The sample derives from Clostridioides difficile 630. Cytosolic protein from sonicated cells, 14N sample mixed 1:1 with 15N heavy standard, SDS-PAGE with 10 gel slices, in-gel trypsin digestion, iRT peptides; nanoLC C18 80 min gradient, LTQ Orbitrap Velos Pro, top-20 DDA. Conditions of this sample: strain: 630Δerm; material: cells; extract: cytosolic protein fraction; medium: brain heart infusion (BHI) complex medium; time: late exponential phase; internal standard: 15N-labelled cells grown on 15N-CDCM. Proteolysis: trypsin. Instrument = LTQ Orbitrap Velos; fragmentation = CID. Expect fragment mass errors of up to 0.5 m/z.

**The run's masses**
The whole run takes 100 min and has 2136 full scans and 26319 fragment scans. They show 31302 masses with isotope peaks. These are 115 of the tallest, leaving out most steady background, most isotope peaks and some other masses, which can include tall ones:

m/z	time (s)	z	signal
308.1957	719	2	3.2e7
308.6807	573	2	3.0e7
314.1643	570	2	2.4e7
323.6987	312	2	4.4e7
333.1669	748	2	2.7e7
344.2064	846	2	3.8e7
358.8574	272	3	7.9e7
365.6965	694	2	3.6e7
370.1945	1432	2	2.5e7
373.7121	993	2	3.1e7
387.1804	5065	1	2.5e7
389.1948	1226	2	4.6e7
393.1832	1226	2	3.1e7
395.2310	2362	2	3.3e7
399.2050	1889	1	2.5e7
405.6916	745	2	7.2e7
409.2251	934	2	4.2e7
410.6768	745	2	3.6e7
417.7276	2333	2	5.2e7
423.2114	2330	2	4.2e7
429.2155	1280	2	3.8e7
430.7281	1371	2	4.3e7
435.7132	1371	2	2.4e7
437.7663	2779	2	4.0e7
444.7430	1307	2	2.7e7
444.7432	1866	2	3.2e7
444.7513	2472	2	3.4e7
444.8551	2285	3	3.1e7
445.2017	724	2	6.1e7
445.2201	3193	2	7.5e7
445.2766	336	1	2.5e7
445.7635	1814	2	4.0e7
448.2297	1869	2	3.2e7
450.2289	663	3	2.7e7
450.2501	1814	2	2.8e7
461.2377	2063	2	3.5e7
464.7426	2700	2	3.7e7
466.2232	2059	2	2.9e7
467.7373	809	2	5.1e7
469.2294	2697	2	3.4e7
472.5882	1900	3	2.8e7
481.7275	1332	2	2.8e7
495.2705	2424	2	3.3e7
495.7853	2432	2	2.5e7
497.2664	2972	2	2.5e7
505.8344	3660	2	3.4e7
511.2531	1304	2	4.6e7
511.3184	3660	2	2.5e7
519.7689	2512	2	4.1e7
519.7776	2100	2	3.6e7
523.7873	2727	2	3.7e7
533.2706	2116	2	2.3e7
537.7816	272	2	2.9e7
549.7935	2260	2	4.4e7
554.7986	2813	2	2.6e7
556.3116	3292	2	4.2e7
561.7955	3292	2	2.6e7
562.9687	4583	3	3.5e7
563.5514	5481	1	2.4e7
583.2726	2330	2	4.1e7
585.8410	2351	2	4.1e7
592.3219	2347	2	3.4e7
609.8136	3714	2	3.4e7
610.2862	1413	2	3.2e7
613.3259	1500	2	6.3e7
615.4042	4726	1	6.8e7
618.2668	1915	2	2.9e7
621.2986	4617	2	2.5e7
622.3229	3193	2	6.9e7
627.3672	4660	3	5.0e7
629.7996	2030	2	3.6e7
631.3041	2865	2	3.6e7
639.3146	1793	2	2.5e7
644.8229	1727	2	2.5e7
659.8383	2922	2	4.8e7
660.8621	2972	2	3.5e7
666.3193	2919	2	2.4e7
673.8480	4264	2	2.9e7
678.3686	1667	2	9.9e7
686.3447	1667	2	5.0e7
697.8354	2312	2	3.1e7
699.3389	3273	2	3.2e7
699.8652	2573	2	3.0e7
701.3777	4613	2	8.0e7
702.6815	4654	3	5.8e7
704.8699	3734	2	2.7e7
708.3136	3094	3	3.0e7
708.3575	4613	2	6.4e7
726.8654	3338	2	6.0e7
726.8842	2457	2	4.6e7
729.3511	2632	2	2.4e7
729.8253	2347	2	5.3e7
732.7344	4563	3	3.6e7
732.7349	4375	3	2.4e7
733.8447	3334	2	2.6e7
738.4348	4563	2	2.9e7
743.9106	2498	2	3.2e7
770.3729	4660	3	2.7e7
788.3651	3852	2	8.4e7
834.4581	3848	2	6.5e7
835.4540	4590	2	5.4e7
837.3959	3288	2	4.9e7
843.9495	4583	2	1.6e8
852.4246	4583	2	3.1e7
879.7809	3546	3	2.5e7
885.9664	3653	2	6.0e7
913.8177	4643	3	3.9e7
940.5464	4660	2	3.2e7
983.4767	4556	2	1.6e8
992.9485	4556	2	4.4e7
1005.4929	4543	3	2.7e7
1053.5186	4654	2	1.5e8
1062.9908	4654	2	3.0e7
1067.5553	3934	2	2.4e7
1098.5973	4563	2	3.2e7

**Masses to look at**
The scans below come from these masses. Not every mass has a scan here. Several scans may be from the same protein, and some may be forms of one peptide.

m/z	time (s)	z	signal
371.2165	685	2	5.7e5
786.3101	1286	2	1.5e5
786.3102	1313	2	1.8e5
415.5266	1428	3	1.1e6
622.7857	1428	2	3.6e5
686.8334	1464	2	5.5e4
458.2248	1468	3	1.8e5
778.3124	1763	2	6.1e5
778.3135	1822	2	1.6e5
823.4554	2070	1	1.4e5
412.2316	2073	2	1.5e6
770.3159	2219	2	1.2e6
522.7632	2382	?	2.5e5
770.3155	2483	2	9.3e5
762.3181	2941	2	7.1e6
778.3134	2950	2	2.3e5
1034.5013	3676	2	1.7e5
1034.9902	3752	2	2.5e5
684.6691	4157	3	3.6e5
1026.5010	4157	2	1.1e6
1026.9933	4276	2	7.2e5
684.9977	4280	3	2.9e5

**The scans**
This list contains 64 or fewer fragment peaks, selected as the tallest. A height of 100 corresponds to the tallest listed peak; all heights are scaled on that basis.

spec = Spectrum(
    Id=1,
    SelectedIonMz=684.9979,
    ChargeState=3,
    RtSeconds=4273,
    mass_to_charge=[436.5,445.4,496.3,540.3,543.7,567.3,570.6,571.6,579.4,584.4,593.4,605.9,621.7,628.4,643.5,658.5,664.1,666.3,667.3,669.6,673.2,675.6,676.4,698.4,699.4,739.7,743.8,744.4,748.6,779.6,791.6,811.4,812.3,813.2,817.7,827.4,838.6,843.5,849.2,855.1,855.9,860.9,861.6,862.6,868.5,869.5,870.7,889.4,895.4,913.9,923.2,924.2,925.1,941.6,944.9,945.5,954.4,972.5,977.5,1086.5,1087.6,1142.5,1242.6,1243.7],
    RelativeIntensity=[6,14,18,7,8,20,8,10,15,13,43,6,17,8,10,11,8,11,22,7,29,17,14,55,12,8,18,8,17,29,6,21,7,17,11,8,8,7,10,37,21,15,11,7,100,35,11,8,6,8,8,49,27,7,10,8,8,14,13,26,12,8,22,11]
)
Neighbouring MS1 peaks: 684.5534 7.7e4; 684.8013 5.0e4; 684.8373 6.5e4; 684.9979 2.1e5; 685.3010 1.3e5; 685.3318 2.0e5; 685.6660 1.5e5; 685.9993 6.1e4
Best hit: EALDEN(deam)GLENVGIMAYSVK, probability 0.95
Ion assignments: 496.3 y4, 540.3 b5-H2O, 543.7 b10^2, 567.3 y5, 584.4 b11-H2O^2, 593.4 b11^2, 605.9 y11^2, 621.7 b12^2, 673.2 b6, 698.4 y6, 699.4 y6 13C, 748.6 y14^2, 779.6 b15^2, 811.4 y7, 812.3 y7 13C, 813.2 y15^2, 843.5 b8, 860.9 b16^2, 868.5 y8, 869.5 y8 13C, 895.4 b17-H2O^2, 972.5 b9, 1086.5 b10, 1087.6 b10 13C, 1242.6 b12, 1243.7 b12 13C

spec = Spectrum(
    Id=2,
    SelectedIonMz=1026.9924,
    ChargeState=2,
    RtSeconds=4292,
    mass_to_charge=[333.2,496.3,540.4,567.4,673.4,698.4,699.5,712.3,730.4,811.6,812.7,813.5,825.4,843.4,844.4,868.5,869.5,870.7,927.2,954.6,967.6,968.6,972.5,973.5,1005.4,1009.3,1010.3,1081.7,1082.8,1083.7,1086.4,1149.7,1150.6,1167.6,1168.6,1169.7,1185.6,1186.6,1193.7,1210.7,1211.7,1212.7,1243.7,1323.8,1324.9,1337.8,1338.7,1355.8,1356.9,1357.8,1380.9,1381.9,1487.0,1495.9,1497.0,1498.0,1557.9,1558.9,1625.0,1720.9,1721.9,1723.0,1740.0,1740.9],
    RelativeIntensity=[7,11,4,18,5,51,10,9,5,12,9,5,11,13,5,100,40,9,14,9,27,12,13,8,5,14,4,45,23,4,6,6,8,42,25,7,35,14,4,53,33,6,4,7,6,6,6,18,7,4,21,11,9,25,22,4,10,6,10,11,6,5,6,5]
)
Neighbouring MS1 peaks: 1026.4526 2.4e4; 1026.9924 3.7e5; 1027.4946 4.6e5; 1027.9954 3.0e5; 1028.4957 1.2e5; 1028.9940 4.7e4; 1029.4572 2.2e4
The same neutral mass as scan 1, at another charge and at about the same time. The peaks in common include scan 1's b8, b9, b10, y4, y5, y6, y7 and y8.
Best hit: EALDEN(deam)GLENVGIMAYSVK, probability 0.98
Ion assignments: 333.2 y3, 496.3 y4, 540.4 b5-H2O, 567.4 y5, 673.4 b6, 698.4 y6, 699.5 y6 13C, 712.3 b7-H2O, 730.4 b7, 811.6 y7, 825.4 b8-H2O, 843.4 b8, 844.4 b8 13C, 868.5 y8, 869.5 y8 13C, 927.2 y17^2, 954.6 b9-H2O, 967.6 y9, 968.6 y9 13C, 972.5 b9, 973.5 b9 13C, 1081.7 y10, 1082.8 y10 13C, 1086.4 b10, 1167.6 b11-H2O, 1185.6 b11, 1186.6 b11 13C, 1193.7 y11-NH3, 1210.7 y11, 1211.7 y11 13C, 1323.8 y12, 1324.9 y12 13C, 1337.8 b13-H2O, 1338.7 b13-NH3, 1355.8 b13, 1356.9 b13 13C, 1380.9 y13, 1381.9 y13 13C, 1495.9 y14, 1497.0 y14 13C, 1557.9 b15, 1558.9 b15 13C, 1625.0 y15, 1720.9 b16, 1740.0 y16, 1740.9 y16 13C

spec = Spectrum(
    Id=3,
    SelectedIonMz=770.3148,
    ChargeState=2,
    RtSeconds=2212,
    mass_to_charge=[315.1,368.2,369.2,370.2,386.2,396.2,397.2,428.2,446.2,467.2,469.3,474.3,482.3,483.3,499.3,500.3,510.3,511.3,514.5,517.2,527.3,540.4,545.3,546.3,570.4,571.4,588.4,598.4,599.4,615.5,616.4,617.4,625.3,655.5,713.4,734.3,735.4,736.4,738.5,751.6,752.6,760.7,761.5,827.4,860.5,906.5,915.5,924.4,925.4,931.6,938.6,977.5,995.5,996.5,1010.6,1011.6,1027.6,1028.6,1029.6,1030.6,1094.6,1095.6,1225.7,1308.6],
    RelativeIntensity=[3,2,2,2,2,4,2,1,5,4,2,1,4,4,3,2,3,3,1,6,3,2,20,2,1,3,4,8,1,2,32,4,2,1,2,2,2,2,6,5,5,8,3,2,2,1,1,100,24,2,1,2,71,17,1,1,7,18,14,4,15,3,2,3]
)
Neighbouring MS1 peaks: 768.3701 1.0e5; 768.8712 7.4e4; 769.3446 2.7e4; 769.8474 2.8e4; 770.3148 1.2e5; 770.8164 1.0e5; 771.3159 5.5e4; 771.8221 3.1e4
Best hit: AGADMVAPSDM(ox)MDGR, probability 0.50; or AGADMVAPSDMM(ox)DGR, probability 0.45
Same sequence; the site is what is uncertain.
Ion assignments, taking the likeliest candidate: 315.1 b4, 446.2 b5, 517.2 a6, 527.3 b6-H2O, 545.3 b6, 546.3 b6 13C, 588.4 a7, 598.4 b7-H2O, 599.4 b7-H2O 13C, 616.4 b7, 617.4 b7 13C, 625.3 y5, 713.4 b8, 827.4 y7, 924.4 y8, 925.4 y8 13C, 995.5 y9, 996.5 y9 13C, 1094.6 y10, 1095.6 y10 13C, 1308.6 b13

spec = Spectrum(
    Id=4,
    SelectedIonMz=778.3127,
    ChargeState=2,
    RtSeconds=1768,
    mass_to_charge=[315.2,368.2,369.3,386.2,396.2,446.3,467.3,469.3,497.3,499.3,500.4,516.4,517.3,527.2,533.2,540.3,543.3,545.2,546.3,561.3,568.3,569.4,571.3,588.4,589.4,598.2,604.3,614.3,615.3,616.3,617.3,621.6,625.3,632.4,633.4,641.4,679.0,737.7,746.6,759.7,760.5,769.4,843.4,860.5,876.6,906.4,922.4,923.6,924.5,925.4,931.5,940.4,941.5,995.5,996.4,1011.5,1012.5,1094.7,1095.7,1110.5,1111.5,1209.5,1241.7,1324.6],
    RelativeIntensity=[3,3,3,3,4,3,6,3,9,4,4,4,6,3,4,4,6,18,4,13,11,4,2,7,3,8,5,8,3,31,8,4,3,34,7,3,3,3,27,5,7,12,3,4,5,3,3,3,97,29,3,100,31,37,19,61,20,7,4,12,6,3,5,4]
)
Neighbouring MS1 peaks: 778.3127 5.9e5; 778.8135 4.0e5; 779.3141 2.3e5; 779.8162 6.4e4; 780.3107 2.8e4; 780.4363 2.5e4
Best hit: AGADMVAPSDM(ox)M(ox)DGR, probability 0.40; or AGADM(ox)VAPSDM(ox)MDGR, probability 0.30; or AGADM(ox)VAPSDMM(ox)DGR, probability 0.30
Same sequence; the site is what is uncertain.
Ion assignments, taking the likeliest candidate: 315.2 b4, 446.3 b5, 497.3 y9-H2O^2, 517.3 a6, 527.2 b6-H2O, 545.2 b6, 546.3 b6 13C, 598.2 b7-H2O, 616.3 b7, 617.3 b7 13C, 641.4 y5, 769.4 prec-H2O^2, 843.4 y7, 922.4 y8-H2O, 940.4 y8, 941.5 y8 13C, 1011.5 y9, 1012.5 y9 13C, 1110.5 y10, 1111.5 y10 13C, 1209.5 b12, 1241.7 y11, 1324.6 b13

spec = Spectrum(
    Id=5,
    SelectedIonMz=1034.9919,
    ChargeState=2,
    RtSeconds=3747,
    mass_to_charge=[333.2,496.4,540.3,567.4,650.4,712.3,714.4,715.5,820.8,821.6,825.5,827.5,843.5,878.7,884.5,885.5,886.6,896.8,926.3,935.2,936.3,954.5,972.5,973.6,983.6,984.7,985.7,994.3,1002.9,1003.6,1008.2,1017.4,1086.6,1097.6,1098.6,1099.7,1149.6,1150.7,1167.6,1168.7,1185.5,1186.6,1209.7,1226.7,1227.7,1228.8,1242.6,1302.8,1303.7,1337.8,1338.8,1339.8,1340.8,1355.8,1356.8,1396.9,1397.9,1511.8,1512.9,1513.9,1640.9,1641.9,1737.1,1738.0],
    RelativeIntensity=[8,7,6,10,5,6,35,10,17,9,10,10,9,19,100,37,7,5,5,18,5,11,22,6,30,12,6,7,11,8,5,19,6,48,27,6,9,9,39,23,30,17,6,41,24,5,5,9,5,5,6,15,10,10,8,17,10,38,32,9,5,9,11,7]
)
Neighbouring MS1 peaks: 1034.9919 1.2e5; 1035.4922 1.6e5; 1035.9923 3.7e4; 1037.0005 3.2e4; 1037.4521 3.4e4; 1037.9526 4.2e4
Relative to scan 1, the neutral mass is about 16.00 Da heavier. Recurring here: that scan's b8, b9, b10, b12, y4 and y5. Moved by the same mass: that scan's y6 to 714.4, y7 to 827.5, y8 to 884.5.
Best hit: EALDEN(deam)GLENVGIM(ox)AYSVK, probability 0.98
Ion assignments: 333.2 y3, 496.4 y4, 540.3 b5-H2O, 567.4 y5, 712.3 b7-H2O, 714.4 y6, 715.5 y6 13C, 825.5 b8-H2O, 827.5 y7, 843.5 b8, 878.7 y16^2, 884.5 y8, 885.5 y8 13C, 935.2 y17^2, 954.5 b9-H2O, 972.5 b9, 973.6 b9 13C, 983.6 y9, 984.7 y9 13C, 1086.6 b10, 1097.6 y10, 1098.6 y10 13C, 1167.6 b11-H2O, 1168.7 b11-H2O 13C, 1185.5 b11, 1186.6 b11 13C, 1209.7 y11-NH3, 1226.7 y11, 1227.7 y11 13C, 1242.6 b12, 1337.8 b13-H2O, 1338.8 b13-NH3, 1339.8 y12, 1340.8 y12 13C, 1355.8 b13, 1356.8 b13 13C, 1396.9 y13, 1397.9 y13 13C, 1511.8 y14, 1512.9 y14 13C, 1640.9 y15

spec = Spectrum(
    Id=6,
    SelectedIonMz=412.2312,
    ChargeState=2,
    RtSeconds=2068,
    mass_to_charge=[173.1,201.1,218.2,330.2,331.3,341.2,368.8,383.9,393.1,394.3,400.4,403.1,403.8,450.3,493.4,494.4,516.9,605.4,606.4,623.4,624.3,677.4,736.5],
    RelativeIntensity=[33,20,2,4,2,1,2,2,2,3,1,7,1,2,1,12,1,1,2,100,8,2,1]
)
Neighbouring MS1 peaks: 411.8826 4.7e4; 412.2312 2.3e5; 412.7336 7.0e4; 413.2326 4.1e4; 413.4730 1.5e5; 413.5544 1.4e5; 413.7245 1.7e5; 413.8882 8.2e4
Best hit: SLEYLAK, probability 0.99
Ion assignments: 173.1 a2, 201.1 b2, 218.2 y2, 330.2 b3, 403.1 prec-H2O^2, 494.4 y4, 623.4 y5, 624.3 y5 13C, 677.4 b6

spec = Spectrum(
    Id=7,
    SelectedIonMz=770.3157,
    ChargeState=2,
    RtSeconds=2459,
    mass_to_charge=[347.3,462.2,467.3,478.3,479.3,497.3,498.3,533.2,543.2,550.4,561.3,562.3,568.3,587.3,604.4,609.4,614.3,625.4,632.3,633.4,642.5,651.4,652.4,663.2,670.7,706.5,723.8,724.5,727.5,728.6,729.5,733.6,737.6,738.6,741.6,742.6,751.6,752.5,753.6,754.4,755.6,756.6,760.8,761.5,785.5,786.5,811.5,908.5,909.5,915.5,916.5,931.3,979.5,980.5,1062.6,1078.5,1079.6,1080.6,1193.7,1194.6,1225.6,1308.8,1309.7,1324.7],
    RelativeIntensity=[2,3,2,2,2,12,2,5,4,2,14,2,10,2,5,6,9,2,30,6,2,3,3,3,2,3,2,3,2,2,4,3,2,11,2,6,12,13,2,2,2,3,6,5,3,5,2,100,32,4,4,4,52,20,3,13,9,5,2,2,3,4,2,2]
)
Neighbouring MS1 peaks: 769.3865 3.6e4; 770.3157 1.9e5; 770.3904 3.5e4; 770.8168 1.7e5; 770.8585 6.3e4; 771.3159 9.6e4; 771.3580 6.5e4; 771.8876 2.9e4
Best hit: AGADM(ox)VAPSDMMDGR, probability 0.99
Ion assignments: 347.3 y3, 462.2 b5, 478.3 y4, 533.2 a6, 543.2 b6-H2O, 561.3 b6, 562.3 b6 13C, 609.4 y5, 614.3 b7-H2O, 632.3 b7, 633.4 b7 13C, 724.5 y6, 811.5 y7, 908.5 y8, 909.5 y8 13C, 931.3 b10, 979.5 y9, 980.5 y9 13C, 1062.6 b11, 1078.5 y10, 1079.6 y10 13C, 1225.6 y11

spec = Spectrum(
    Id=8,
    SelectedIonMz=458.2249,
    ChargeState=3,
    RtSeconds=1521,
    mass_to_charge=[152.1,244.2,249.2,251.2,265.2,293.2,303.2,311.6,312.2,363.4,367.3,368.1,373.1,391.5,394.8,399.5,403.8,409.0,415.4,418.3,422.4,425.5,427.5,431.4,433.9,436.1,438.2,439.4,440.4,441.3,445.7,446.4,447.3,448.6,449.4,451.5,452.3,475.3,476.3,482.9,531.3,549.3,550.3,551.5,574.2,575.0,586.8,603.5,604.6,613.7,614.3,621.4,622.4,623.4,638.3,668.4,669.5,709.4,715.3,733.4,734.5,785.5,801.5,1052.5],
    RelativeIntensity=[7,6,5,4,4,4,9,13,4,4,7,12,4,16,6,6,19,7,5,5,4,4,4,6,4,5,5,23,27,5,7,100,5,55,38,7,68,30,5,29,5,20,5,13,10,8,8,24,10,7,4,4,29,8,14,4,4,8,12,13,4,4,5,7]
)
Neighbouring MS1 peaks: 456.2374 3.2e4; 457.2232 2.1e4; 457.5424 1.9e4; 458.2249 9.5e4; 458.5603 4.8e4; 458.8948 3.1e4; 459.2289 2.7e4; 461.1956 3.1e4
Best hit: EAAHSAPSFGDRK, probability 0.99
Ion assignments: 244.2 a3, 303.2 y2, 311.6 y5^2, 368.1 y10^3, 403.8 y7^2, 418.3 y3, 439.4 y8^2, 449.4 b9^2, 452.3 prec-H2O^3, 475.3 y4, 476.3 y4 13C, 482.9 y9^2, 549.3 b6-H2O, 550.3 b6-H2O 13C, 551.5 y10^2, 586.8 y11^2, 622.4 y5, 623.4 y5 13C, 709.4 y6, 733.4 b8-H2O, 734.5 b8-H2O 13C

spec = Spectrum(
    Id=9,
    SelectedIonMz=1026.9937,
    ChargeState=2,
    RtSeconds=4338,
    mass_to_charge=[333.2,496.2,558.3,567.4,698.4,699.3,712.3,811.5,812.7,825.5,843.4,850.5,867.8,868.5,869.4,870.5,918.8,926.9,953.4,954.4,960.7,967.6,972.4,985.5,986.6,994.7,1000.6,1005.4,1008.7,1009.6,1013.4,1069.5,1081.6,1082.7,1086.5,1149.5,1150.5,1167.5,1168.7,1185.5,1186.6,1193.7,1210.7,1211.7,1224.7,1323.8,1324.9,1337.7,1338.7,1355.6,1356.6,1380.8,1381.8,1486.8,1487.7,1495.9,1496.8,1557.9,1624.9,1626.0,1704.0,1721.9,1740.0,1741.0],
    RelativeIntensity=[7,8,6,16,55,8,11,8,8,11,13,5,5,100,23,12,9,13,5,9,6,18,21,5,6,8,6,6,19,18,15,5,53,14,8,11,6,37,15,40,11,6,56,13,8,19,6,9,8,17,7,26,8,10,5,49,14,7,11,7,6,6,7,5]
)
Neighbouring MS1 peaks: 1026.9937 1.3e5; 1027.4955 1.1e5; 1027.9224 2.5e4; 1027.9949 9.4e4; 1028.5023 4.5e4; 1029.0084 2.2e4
Same neutral mass as scan 1, at another charge. Shared peaks include that scan's b8, b9, b10, y4, y5, y6, y7 and y8.
Best hit: EALDEN(deam)GLENVGIMAYSVK, probability 0.98
Ion assignments: 333.2 y3, 496.2 y4, 558.3 b5, 567.4 y5, 698.4 y6, 699.3 y6 13C, 712.3 b7-H2O, 811.5 y7, 825.5 b8-H2O, 843.4 b8, 850.5 y8-H2O, 868.5 y8, 869.4 y8 13C, 926.9 y17^2, 954.4 b9-H2O, 967.6 y9, 972.4 b9, 1069.5 b10-NH3, 1081.6 y10, 1082.7 y10 13C, 1086.5 b10, 1167.5 b11-H2O, 1168.7 b11-H2O 13C, 1185.5 b11, 1186.6 b11 13C, 1193.7 y11-NH3, 1210.7 y11, 1211.7 y11 13C, 1224.7 b12-H2O, 1323.8 y12, 1324.9 y12 13C, 1337.7 b13-H2O, 1338.7 b13-H2O 13C, 1355.6 b13, 1356.6 b13 13C, 1380.8 y13, 1381.8 y13 13C, 1486.8 b14, 1487.7 b14 13C, 1495.9 y14, 1496.8 y14 13C, 1557.9 b15, 1624.9 y15, 1626.0 y15 13C, 1721.9 y16-H2O, 1740.0 y16, 1741.0 y16 13C

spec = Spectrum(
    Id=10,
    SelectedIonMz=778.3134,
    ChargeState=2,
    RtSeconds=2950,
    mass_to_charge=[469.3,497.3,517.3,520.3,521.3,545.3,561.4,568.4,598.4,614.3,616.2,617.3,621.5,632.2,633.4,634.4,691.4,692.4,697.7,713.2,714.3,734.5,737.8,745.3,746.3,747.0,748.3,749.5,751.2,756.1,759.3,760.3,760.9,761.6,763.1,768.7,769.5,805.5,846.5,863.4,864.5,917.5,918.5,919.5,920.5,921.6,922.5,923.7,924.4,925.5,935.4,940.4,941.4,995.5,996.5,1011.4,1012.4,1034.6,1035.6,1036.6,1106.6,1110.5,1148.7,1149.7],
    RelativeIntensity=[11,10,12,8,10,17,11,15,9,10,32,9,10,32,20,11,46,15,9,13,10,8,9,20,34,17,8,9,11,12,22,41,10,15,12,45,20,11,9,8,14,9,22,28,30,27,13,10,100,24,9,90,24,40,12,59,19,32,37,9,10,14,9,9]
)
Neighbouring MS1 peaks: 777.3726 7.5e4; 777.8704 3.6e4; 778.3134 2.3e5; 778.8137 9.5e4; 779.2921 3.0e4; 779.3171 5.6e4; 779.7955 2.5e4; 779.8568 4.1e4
Best hit: AGADMVAPSDM(ox)M(ox)DGR, probability 0.98
Ion assignments: 517.3 a6, 545.3 b6, 616.2 b7, 617.3 b7 13C, 621.5 y11^2, 756.1 y6, 940.4 y8, 941.4 y8 13C, 1011.4 y9, 1012.4 y9 13C, 1110.5 y10

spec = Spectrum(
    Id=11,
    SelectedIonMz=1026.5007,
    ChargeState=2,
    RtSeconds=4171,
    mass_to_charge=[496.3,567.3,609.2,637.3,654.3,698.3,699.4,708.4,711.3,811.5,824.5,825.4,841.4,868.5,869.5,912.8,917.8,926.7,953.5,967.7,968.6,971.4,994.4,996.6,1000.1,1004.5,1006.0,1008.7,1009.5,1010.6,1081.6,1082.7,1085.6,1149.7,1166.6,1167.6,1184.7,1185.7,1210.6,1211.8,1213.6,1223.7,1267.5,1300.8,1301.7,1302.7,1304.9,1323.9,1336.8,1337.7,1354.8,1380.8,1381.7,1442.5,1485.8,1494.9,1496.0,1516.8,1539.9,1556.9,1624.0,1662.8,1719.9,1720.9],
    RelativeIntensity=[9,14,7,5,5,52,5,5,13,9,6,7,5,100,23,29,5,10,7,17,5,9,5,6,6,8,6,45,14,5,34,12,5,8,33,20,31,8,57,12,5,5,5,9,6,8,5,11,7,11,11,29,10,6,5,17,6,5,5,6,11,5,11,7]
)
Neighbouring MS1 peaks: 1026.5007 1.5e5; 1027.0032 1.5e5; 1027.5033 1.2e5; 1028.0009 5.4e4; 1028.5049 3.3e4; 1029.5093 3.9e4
Compared with scan 2, the neutral mass is about 0.98 Da lighter. The peaks in common include scan 2's y7, y8, y9, y10, y11, y12, y13 and y17^2.
Best hit: EALDENGLENVGIMAYSVK, probability 0.99
Ion assignments: 496.3 y4, 567.3 y5, 654.3 b6-H2O, 698.3 y6, 699.4 y6 13C, 711.3 b7-H2O, 811.5 y7, 824.5 b8-H2O, 825.4 b8-NH3, 868.5 y8, 869.5 y8 13C, 926.7 y17^2, 967.7 y9, 968.6 y9 13C, 971.4 b9, 1081.6 y10, 1082.7 y10 13C, 1085.6 b10, 1166.6 b11-H2O, 1184.7 b11, 1185.7 b11 13C, 1210.6 y11, 1211.8 y11 13C, 1213.6 a12, 1223.7 b12-H2O, 1323.9 y12, 1336.8 b13-H2O, 1337.7 b13-NH3, 1354.8 b13, 1380.8 y13, 1381.7 y13 13C, 1485.8 b14, 1494.9 y14, 1496.0 y14 13C, 1539.9 b15-NH3, 1556.9 b15, 1624.0 y15, 1719.9 b16

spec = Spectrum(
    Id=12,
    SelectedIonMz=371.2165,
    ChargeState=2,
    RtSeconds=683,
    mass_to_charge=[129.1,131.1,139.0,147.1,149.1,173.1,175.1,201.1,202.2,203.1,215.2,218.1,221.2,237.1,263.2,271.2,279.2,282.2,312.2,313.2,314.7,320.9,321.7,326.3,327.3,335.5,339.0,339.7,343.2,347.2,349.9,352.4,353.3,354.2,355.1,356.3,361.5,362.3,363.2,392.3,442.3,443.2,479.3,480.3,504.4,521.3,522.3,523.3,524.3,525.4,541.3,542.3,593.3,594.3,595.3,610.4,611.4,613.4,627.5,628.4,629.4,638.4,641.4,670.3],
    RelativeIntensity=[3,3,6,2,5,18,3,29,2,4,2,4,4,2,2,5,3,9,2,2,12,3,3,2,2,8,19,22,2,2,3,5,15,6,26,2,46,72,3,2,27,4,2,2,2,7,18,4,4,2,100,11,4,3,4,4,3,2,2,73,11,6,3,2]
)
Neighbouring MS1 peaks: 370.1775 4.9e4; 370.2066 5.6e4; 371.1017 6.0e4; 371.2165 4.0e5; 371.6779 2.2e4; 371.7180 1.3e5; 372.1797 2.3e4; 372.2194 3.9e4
Best hit: ISVSHAK, probability 0.99
Ion assignments: 129.1 y1-H2O, 147.1 y1, 173.1 a2, 201.1 b2, 218.1 y2, 282.2 b3-H2O, 314.7 y6^2, 355.1 y3, 356.3 y3 13C, 362.3 prec-H2O^2, 442.3 y4, 443.2 y4 13C, 541.3 y5, 542.3 y5 13C, 595.3 b6, 610.4 y6-H2O, 628.4 y6, 629.4 y6 13C

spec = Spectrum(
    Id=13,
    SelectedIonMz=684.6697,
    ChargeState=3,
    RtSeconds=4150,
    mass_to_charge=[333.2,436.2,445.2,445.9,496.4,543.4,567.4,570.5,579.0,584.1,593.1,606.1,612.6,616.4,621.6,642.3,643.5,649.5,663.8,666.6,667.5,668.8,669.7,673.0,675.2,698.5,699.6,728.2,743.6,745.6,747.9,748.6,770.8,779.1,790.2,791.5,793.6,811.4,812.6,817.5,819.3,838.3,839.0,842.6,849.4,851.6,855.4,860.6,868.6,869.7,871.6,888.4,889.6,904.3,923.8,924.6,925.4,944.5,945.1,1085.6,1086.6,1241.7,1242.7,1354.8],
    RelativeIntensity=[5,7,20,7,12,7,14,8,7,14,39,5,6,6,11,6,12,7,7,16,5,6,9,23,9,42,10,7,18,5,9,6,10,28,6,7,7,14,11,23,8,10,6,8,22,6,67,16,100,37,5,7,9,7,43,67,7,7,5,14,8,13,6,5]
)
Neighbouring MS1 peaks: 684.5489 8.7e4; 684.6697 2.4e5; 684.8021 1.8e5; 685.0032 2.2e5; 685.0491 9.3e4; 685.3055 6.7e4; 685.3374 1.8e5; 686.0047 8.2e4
The same neutral mass as scan 11, in a different charge state and at about the same time. Shared peaks include scan 11's b10, b13, y4, y5, y6, y7 and y8.
Best hit: EALDENGLENVGIMAYSVK, probability 0.99
Ion assignments: 333.2 y3, 496.4 y4, 543.4 b10^2, 567.4 y5, 584.1 b11-H2O^2, 593.1 b11^2, 606.1 y11^2, 621.6 b12^2, 698.5 y6, 699.6 y6 13C, 743.6 b14^2, 747.9 y14^2, 779.1 b15^2, 793.6 y7-H2O, 811.4 y7, 842.6 b8, 860.6 b16^2, 868.6 y8, 869.7 y8 13C, 944.5 b18-H2O^2, 1085.6 b10, 1086.6 b10 13C, 1241.7 b12, 1242.7 b12 13C, 1354.8 b13

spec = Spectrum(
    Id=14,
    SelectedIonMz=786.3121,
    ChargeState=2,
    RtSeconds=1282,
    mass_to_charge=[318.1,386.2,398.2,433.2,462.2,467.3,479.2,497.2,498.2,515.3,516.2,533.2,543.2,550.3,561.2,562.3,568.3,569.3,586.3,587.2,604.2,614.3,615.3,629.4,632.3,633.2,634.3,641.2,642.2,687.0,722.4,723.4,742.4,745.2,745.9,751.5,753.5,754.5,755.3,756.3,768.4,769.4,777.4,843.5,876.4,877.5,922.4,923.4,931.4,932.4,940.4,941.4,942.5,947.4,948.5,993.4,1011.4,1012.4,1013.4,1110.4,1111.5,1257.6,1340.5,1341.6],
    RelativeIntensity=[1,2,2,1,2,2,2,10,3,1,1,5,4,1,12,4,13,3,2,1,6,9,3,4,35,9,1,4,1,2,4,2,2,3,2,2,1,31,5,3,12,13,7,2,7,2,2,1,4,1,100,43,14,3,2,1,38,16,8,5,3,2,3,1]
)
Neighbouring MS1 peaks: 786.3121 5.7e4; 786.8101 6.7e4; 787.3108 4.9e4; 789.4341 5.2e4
Best hit: AGADM(ox)VAPSDMM(diox)DGR, probability 0.45; or AGADM(ox)VAPSDM(diox)MDGR, probability 0.45
Same sequence; the site is what is uncertain.
Ion assignments, taking the likeliest candidate: 462.2 b5, 497.2 y9-H2O^2, 533.2 a6, 543.2 b6-H2O, 561.2 b6, 562.3 b6 13C, 604.2 a7, 614.3 b7-H2O, 615.3 b7-H2O 13C, 629.4 y11^2, 632.3 b7, 633.2 b7 13C, 641.2 y5, 642.2 y5 13C, 722.4 y13^2, 777.4 prec-H2O^2, 922.4 y8-H2O, 923.4 y8-H2O 13C, 931.4 b10, 932.4 b10 13C, 940.4 y8, 941.4 y8 13C, 993.4 y9-H2O, 1011.4 y9, 1012.4 y9 13C, 1110.4 y10, 1111.5 y10 13C, 1340.5 b13, 1341.6 b13 13C

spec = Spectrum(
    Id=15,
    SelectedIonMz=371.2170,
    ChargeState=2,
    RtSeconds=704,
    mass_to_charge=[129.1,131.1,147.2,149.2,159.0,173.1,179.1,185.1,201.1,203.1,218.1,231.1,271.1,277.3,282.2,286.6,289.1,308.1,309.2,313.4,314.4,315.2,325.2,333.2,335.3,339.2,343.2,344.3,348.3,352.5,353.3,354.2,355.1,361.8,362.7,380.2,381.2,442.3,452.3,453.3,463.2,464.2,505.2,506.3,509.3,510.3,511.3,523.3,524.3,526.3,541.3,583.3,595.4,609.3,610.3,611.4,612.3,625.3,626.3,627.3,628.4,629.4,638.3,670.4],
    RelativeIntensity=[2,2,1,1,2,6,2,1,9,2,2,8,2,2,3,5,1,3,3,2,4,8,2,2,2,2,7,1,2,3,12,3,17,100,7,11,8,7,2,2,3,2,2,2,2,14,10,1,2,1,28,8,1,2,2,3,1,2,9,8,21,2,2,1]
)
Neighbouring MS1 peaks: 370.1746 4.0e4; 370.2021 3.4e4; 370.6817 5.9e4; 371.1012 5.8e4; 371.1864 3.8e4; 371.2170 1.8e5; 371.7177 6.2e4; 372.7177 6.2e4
The same precursor as scan 12 and at about the same time. The peaks in common include scan 12's b2, y3, y4, y5 and y6.
Best hit: ISVSHAK, probability 0.99
Ion assignments: 173.1 a2, 201.1 b2, 282.2 b3-H2O, 355.1 y3, 361.8 prec-H2O^2, 442.3 y4, 541.3 y5, 611.4 y6-NH3, 628.4 y6, 629.4 y6 13C

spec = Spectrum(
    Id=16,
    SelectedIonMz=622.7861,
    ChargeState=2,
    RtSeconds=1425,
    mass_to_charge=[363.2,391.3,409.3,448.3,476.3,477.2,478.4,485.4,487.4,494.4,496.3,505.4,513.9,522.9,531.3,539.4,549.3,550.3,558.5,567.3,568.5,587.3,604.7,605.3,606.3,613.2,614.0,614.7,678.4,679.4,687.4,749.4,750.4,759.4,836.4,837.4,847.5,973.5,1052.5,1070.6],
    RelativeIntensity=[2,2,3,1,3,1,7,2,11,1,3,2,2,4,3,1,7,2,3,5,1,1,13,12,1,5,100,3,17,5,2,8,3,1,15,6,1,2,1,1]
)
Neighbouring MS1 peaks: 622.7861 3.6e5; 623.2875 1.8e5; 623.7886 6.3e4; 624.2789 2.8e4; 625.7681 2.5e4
Best hit: EAAHSAPSFGDR, probability 0.99
Ion assignments: 391.3 b4-H2O, 409.3 b4, 476.3 y4-H2O, 487.4 y9^2, 496.3 b5, 522.9 y10^2, 549.3 b6-H2O, 550.3 b6-H2O 13C, 558.5 y11^2, 567.3 b6, 568.5 b6 13C, 614.0 prec-H2O^2, 678.4 y6, 679.4 y6 13C, 749.4 y7, 750.4 y7 13C, 836.4 y8, 837.4 y8 13C

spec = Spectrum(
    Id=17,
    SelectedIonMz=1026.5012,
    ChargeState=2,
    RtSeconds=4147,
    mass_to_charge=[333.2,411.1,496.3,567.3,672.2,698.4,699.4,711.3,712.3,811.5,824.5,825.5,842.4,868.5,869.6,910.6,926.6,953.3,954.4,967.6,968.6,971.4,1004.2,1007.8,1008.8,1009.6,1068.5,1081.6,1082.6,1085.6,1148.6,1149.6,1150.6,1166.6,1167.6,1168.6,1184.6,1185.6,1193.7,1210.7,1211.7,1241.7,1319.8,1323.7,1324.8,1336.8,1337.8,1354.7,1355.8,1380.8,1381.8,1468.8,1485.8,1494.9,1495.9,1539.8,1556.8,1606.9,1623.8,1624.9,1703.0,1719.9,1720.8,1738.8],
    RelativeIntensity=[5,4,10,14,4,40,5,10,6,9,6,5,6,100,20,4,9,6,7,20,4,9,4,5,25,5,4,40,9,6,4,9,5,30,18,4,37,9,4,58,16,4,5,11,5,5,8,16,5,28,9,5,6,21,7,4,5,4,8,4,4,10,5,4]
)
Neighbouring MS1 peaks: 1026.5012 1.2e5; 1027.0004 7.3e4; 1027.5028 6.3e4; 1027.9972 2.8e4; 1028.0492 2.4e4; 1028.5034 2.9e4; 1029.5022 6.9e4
Same neutral mass as scan 13, in a different charge state and at about the same time. Recurring here: scan 13's b12, b13, y3, y4, y5, y6, y7 and y8.
Best hit: EALDENGLENVGIMAYSVK, probability 0.99
Ion assignments: 333.2 y3, 411.1 b4-H2O, 496.3 y4, 567.3 y5, 672.2 b6, 698.4 y6, 699.4 y6 13C, 711.3 b7-H2O, 811.5 y7, 824.5 b8-H2O, 842.4 b8, 868.5 y8, 869.6 y8 13C, 926.6 y17^2, 954.4 b9-NH3, 967.6 y9, 968.6 y9 13C, 971.4 b9, 1068.5 b10-NH3, 1081.6 y10, 1082.6 y10 13C, 1085.6 b10, 1166.6 b11-H2O, 1184.6 b11, 1185.6 b11 13C, 1193.7 y11-NH3, 1210.7 y11, 1211.7 y11 13C, 1241.7 b12, 1323.7 y12, 1324.8 y12 13C, 1336.8 b13-H2O, 1337.8 b13-NH3, 1354.7 b13, 1355.8 b13 13C, 1380.8 y13, 1381.8 y13 13C, 1468.8 b14-NH3, 1485.8 b14, 1494.9 y14, 1495.9 y14 13C, 1539.8 b15-NH3, 1556.8 b15, 1606.9 y15-NH3, 1623.8 y15, 1624.9 y15 13C, 1719.9 b16, 1738.8 y16

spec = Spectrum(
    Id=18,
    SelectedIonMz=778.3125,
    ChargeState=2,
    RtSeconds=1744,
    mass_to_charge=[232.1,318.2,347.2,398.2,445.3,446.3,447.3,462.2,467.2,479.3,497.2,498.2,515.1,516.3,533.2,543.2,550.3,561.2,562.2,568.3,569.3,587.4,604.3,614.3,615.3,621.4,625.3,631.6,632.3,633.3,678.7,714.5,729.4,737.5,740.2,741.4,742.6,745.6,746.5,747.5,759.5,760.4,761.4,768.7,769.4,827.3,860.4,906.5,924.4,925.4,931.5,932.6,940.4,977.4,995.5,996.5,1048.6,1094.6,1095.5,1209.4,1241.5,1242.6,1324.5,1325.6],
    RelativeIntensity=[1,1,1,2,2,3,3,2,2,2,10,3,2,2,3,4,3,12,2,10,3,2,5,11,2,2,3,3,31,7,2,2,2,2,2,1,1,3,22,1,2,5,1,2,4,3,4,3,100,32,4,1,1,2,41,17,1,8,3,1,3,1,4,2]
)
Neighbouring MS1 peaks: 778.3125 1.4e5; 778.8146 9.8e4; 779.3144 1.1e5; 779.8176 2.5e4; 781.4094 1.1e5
Against scan 7, the neutral mass is about 15.99 Da heavier. The peaks in common include that scan's b6, b7, b10 and y3. Moved by the same mass: that scan's y5 to 625.3, y6 to 740.2, y7 to 827.3, y8 to 924.4, y9 to 995.5.
Best hit: AGADM(ox)VAPSDM(ox)MDGR, probability 0.55; or AGADM(ox)VAPSDMM(ox)DGR, probability 0.45
Same sequence; the site is what is uncertain.
Ion assignments, taking the likeliest candidate: 347.2 y3, 533.2 a6, 543.2 b6-H2O, 561.2 b6, 562.2 b6 13C, 604.3 a7, 614.3 b7-H2O, 615.3 b7-H2O 13C, 621.4 y11^2, 625.3 y5, 632.3 b7, 633.3 b7 13C, 714.5 y13^2, 729.4 b8, 740.2 y6, 741.4 y6 13C, 769.4 prec-H2O^2, 827.3 y7, 906.5 y8-H2O, 924.4 y8, 925.4 y8 13C, 931.5 b10, 932.6 b10 13C, 995.5 y9, 996.5 y9 13C, 1094.6 y10, 1095.5 y10 13C, 1241.5 y11, 1242.6 y11 13C, 1324.5 b13, 1325.6 b13 13C

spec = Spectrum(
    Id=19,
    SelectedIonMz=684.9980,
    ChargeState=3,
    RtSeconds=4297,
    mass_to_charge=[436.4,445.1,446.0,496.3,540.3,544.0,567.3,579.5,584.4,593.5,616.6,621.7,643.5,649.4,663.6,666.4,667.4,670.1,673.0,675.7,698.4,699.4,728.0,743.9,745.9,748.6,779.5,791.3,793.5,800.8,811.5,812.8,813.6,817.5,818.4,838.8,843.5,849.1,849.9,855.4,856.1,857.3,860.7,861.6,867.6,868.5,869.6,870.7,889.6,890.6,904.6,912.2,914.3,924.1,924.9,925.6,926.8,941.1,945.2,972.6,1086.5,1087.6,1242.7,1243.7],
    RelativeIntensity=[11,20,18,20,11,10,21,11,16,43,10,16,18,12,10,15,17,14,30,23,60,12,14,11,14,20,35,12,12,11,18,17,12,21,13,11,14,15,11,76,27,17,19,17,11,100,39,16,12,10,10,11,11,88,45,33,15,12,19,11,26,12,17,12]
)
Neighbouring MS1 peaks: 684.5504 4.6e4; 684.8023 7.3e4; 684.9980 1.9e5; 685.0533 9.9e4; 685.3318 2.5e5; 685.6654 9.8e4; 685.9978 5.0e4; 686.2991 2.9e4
Same precursor as scan 1 and at about the same time. The peaks in common include scan 1's b12^2, b15^2, y4, y5, y6, y7, y8 and y14^2.
Best hit: EALDEN(deam)GLENVGIMAYSVK, probability 0.95
Ion assignments: 496.3 y4, 544.0 b10^2, 567.3 y5, 593.5 b11^2, 621.7 b12^2, 698.4 y6, 699.4 y6 13C, 743.9 b14^2, 748.6 y14^2, 779.5 b15^2, 811.5 y7, 843.5 b8, 868.5 y8, 869.6 y8 13C, 904.6 b17^2, 1086.5 b10, 1087.6 b10 13C, 1242.7 b12, 1243.7 b12 13C

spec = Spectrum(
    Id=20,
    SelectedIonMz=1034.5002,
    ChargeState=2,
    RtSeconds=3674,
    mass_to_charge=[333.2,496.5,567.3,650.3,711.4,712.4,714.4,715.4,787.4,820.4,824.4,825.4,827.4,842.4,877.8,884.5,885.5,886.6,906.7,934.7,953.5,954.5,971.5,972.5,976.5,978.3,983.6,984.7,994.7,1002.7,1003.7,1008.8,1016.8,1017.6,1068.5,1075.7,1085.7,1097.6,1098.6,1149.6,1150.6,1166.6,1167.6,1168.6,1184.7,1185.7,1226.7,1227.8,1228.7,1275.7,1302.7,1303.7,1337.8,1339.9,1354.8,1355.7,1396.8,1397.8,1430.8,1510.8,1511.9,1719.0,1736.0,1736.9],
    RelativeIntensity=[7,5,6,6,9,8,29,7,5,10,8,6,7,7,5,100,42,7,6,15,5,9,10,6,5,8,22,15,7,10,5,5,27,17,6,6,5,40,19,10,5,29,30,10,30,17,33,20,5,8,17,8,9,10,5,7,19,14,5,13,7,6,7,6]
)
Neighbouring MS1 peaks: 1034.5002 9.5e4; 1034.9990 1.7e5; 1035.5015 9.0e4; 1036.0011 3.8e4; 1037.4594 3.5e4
Relative to scan 5, this peptide measures about 0.98 Da lighter. The peaks in common include that scan's y6, y7, y8, y9, y10, y11, y12 and y13.
Best hit: EALDENGLENVGIM(ox)AYSVK, probability 0.99
Ion assignments: 333.2 y3, 496.5 y4, 567.3 y5, 711.4 b7-H2O, 714.4 y6, 715.4 y6 13C, 820.4 y15^2, 824.4 b8-H2O, 827.4 y7, 842.4 b8, 884.5 y8, 885.5 y8 13C, 934.7 y17^2, 953.5 b9-H2O, 954.5 b9-NH3, 971.5 b9, 972.5 b9 13C, 983.6 y9, 984.7 y9 13C, 1068.5 b10-NH3, 1085.7 b10, 1097.6 y10, 1098.6 y10 13C, 1166.6 b11-H2O, 1167.6 b11-NH3, 1168.6 b11-NH3 13C, 1184.7 b11, 1185.7 b11 13C, 1226.7 y11, 1227.8 y11 13C, 1339.9 y12, 1354.8 b13, 1396.8 y13, 1397.8 y13 13C, 1510.8 y14, 1511.9 y14 13C, 1736.0 b16

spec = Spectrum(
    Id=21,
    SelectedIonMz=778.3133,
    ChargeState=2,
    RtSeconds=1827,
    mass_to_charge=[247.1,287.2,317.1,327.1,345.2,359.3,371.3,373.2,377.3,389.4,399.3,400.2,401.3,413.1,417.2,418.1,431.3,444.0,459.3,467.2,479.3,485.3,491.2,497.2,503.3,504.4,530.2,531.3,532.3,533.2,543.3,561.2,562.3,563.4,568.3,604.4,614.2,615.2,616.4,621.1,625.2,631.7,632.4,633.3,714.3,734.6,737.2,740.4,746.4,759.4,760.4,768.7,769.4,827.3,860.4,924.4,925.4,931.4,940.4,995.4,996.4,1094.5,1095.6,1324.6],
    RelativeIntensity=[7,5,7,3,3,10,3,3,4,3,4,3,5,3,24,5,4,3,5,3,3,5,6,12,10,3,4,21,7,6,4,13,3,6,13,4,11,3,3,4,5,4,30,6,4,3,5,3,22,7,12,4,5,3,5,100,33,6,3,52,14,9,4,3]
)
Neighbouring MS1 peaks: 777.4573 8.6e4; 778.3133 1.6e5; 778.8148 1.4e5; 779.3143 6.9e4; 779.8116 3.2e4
Relative to scan 7, this peptide measures about 16.00 Da heavier. Shared peaks include that scan's b6, b7 and b10. Moved by the same mass: scan 7's y5 to 625.2, y6 to 740.4, y7 to 827.3, y8 to 924.4, y9 to 995.4.
Best hit: AGADM(ox)VAPSDMM(ox)DGR, probability 0.55; or AGADM(ox)VAPSDM(ox)MDGR, probability 0.45
Same sequence; the site is what is uncertain.
Ion assignments, taking the likeliest candidate: 287.2 a4, 543.3 b6-H2O, 561.2 b6, 562.3 b6 13C, 614.2 b7-H2O, 615.2 b7-H2O 13C, 625.2 y5, 632.4 b7, 633.3 b7 13C, 714.3 y13^2, 740.4 y6, 769.4 prec-H2O^2, 827.3 y7, 924.4 y8, 925.4 y8 13C, 931.4 b10, 995.4 y9, 996.4 y9 13C, 1094.5 y10, 1095.6 y10 13C, 1324.6 b13

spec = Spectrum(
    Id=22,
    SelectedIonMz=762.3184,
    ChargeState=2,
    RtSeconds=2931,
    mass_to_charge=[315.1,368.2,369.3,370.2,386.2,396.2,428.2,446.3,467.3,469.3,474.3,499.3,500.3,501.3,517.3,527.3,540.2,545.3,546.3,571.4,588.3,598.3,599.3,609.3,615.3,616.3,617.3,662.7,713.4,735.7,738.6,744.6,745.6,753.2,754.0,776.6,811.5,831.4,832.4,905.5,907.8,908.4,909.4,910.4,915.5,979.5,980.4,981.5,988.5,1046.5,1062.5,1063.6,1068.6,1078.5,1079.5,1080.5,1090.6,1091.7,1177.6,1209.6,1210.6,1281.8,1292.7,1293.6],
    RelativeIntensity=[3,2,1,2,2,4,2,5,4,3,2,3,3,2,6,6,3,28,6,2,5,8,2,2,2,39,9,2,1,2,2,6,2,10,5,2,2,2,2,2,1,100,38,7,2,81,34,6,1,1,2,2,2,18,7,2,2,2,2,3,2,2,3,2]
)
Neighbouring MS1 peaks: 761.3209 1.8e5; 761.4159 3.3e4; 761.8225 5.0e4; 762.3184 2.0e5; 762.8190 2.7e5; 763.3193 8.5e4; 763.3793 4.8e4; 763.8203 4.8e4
Relative to scan 7, this peptide measures about 15.99 Da lighter. Shared peaks include scan 7's y5, y7, y8, y9 and y10. Shifted by that mass: that scan's b5 to 446.3, b6 to 545.3, b7 to 616.3, b10 to 915.5, b11 to 1046.5.
Best hit: AGADMVAPSDMMDGR, probability 0.99
Ion assignments: 315.1 b4, 446.3 b5, 517.3 a6, 527.3 b6-H2O, 545.3 b6, 546.3 b6 13C, 588.3 a7, 598.3 b7-H2O, 609.3 y5, 616.3 b7, 617.3 b7 13C, 713.4 b8, 753.2 prec-H2O^2, 811.5 y7, 908.4 y8, 909.4 y8 13C, 915.5 b10, 979.5 y9, 980.4 y9 13C, 1046.5 b11, 1078.5 y10, 1079.5 y10 13C, 1177.6 b12, 1209.6 y11, 1210.6 y11 13C, 1292.7 b13, 1293.6 b13 13C

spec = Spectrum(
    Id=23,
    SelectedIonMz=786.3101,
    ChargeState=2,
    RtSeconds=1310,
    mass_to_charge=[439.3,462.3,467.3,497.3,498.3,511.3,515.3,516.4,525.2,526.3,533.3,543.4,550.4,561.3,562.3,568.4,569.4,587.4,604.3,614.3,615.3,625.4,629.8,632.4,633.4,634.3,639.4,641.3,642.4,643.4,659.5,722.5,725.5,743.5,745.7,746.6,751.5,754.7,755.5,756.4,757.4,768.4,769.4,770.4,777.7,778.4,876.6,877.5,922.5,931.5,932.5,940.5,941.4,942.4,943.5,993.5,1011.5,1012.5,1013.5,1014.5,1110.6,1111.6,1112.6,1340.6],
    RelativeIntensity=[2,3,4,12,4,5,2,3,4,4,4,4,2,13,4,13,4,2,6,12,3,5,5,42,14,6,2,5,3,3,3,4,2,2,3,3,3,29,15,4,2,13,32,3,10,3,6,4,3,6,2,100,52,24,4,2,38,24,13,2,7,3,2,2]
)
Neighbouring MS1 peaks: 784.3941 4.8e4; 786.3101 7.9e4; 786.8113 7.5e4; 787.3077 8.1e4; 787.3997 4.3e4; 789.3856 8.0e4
Against scan 10, this peptide measures about 15.99 Da heavier. The peaks in common include scan 10's y6, y8, y9 and y10. Shifted by that mass: that scan's b6 to 561.3, b7 to 632.4.
Best hit: AGADM(ox)VAPSDMM(diox)DGR, probability 0.50; or AGADM(ox)VAPSDM(diox)MDGR, probability 0.40
Same sequence; the site is what is uncertain.
Ion assignments, taking the likeliest candidate: 462.3 b5, 497.3 y9-H2O^2, 533.3 a6, 543.4 b6-H2O, 561.3 b6, 562.3 b6 13C, 614.3 b7-H2O, 615.3 b7-H2O 13C, 632.4 b7, 633.4 b7 13C, 641.3 y5, 642.4 y5 13C, 756.4 y6, 757.4 y6 13C, 777.7 prec-H2O^2, 922.5 y8-H2O, 931.5 b10, 932.5 b10 13C, 940.5 y8, 941.4 y8 13C, 993.5 y9-H2O, 1011.5 y9, 1012.5 y9 13C, 1110.6 y10, 1111.6 y10 13C, 1340.6 b13

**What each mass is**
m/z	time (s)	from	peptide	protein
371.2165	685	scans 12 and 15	ISVSHAK	hemB
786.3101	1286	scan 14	AGADM(ox)VAPSDMM(diox)DGR (site uncertain)	hemB
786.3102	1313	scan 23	AGADM(ox)VAPSDMM(diox)DGR (site uncertain)	hemB
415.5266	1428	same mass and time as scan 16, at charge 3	EAAHSAPSFGDR	hemB
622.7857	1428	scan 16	EAAHSAPSFGDR	hemB
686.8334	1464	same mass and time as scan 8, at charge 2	EAAHSAPSFGDRK	hemB
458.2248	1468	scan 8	EAAHSAPSFGDRK	hemB
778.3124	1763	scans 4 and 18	AGADM(ox)VAPSDM(ox)MDGR (site uncertain)	hemB
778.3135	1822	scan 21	AGADM(ox)VAPSDMM(ox)DGR (site uncertain)	hemB
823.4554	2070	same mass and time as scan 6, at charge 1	SLEYLAK	hemB
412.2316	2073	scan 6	SLEYLAK	hemB
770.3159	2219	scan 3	AGADMVAPSDM(ox)MDGR (site uncertain)	hemB
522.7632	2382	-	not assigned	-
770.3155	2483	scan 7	AGADM(ox)VAPSDMMDGR	hemB
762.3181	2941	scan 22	AGADMVAPSDMMDGR	hemB
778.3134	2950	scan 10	AGADMVAPSDM(ox)M(ox)DGR	hemB
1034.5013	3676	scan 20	EALDENGLENVGIM(ox)AYSVK	hemB
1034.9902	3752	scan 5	EALDEN(deam)GLENVGIM(ox)AYSVK	hemB
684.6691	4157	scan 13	EALDENGLENVGIMAYSVK	hemB
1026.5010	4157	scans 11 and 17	EALDENGLENVGIMAYSVK	hemB
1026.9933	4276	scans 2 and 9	EALDEN(deam)GLENVGIMAYSVK	hemB
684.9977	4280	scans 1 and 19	EALDEN(deam)GLENVGIMAYSVK	hemB

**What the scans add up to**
- Scans 1, 2, 3, 4, 5, 6, 7, 8, 9, 10, 11, 12, 13, 14, 15, 16, 17, 18, 19, 20, 21, 22 and 23: 6 peptides of Delta-aminolevulinic acid dehydratase (hemB, Q180R7). These scans cover residues 141-169, 175-193 and 204-216 of its 321 residues.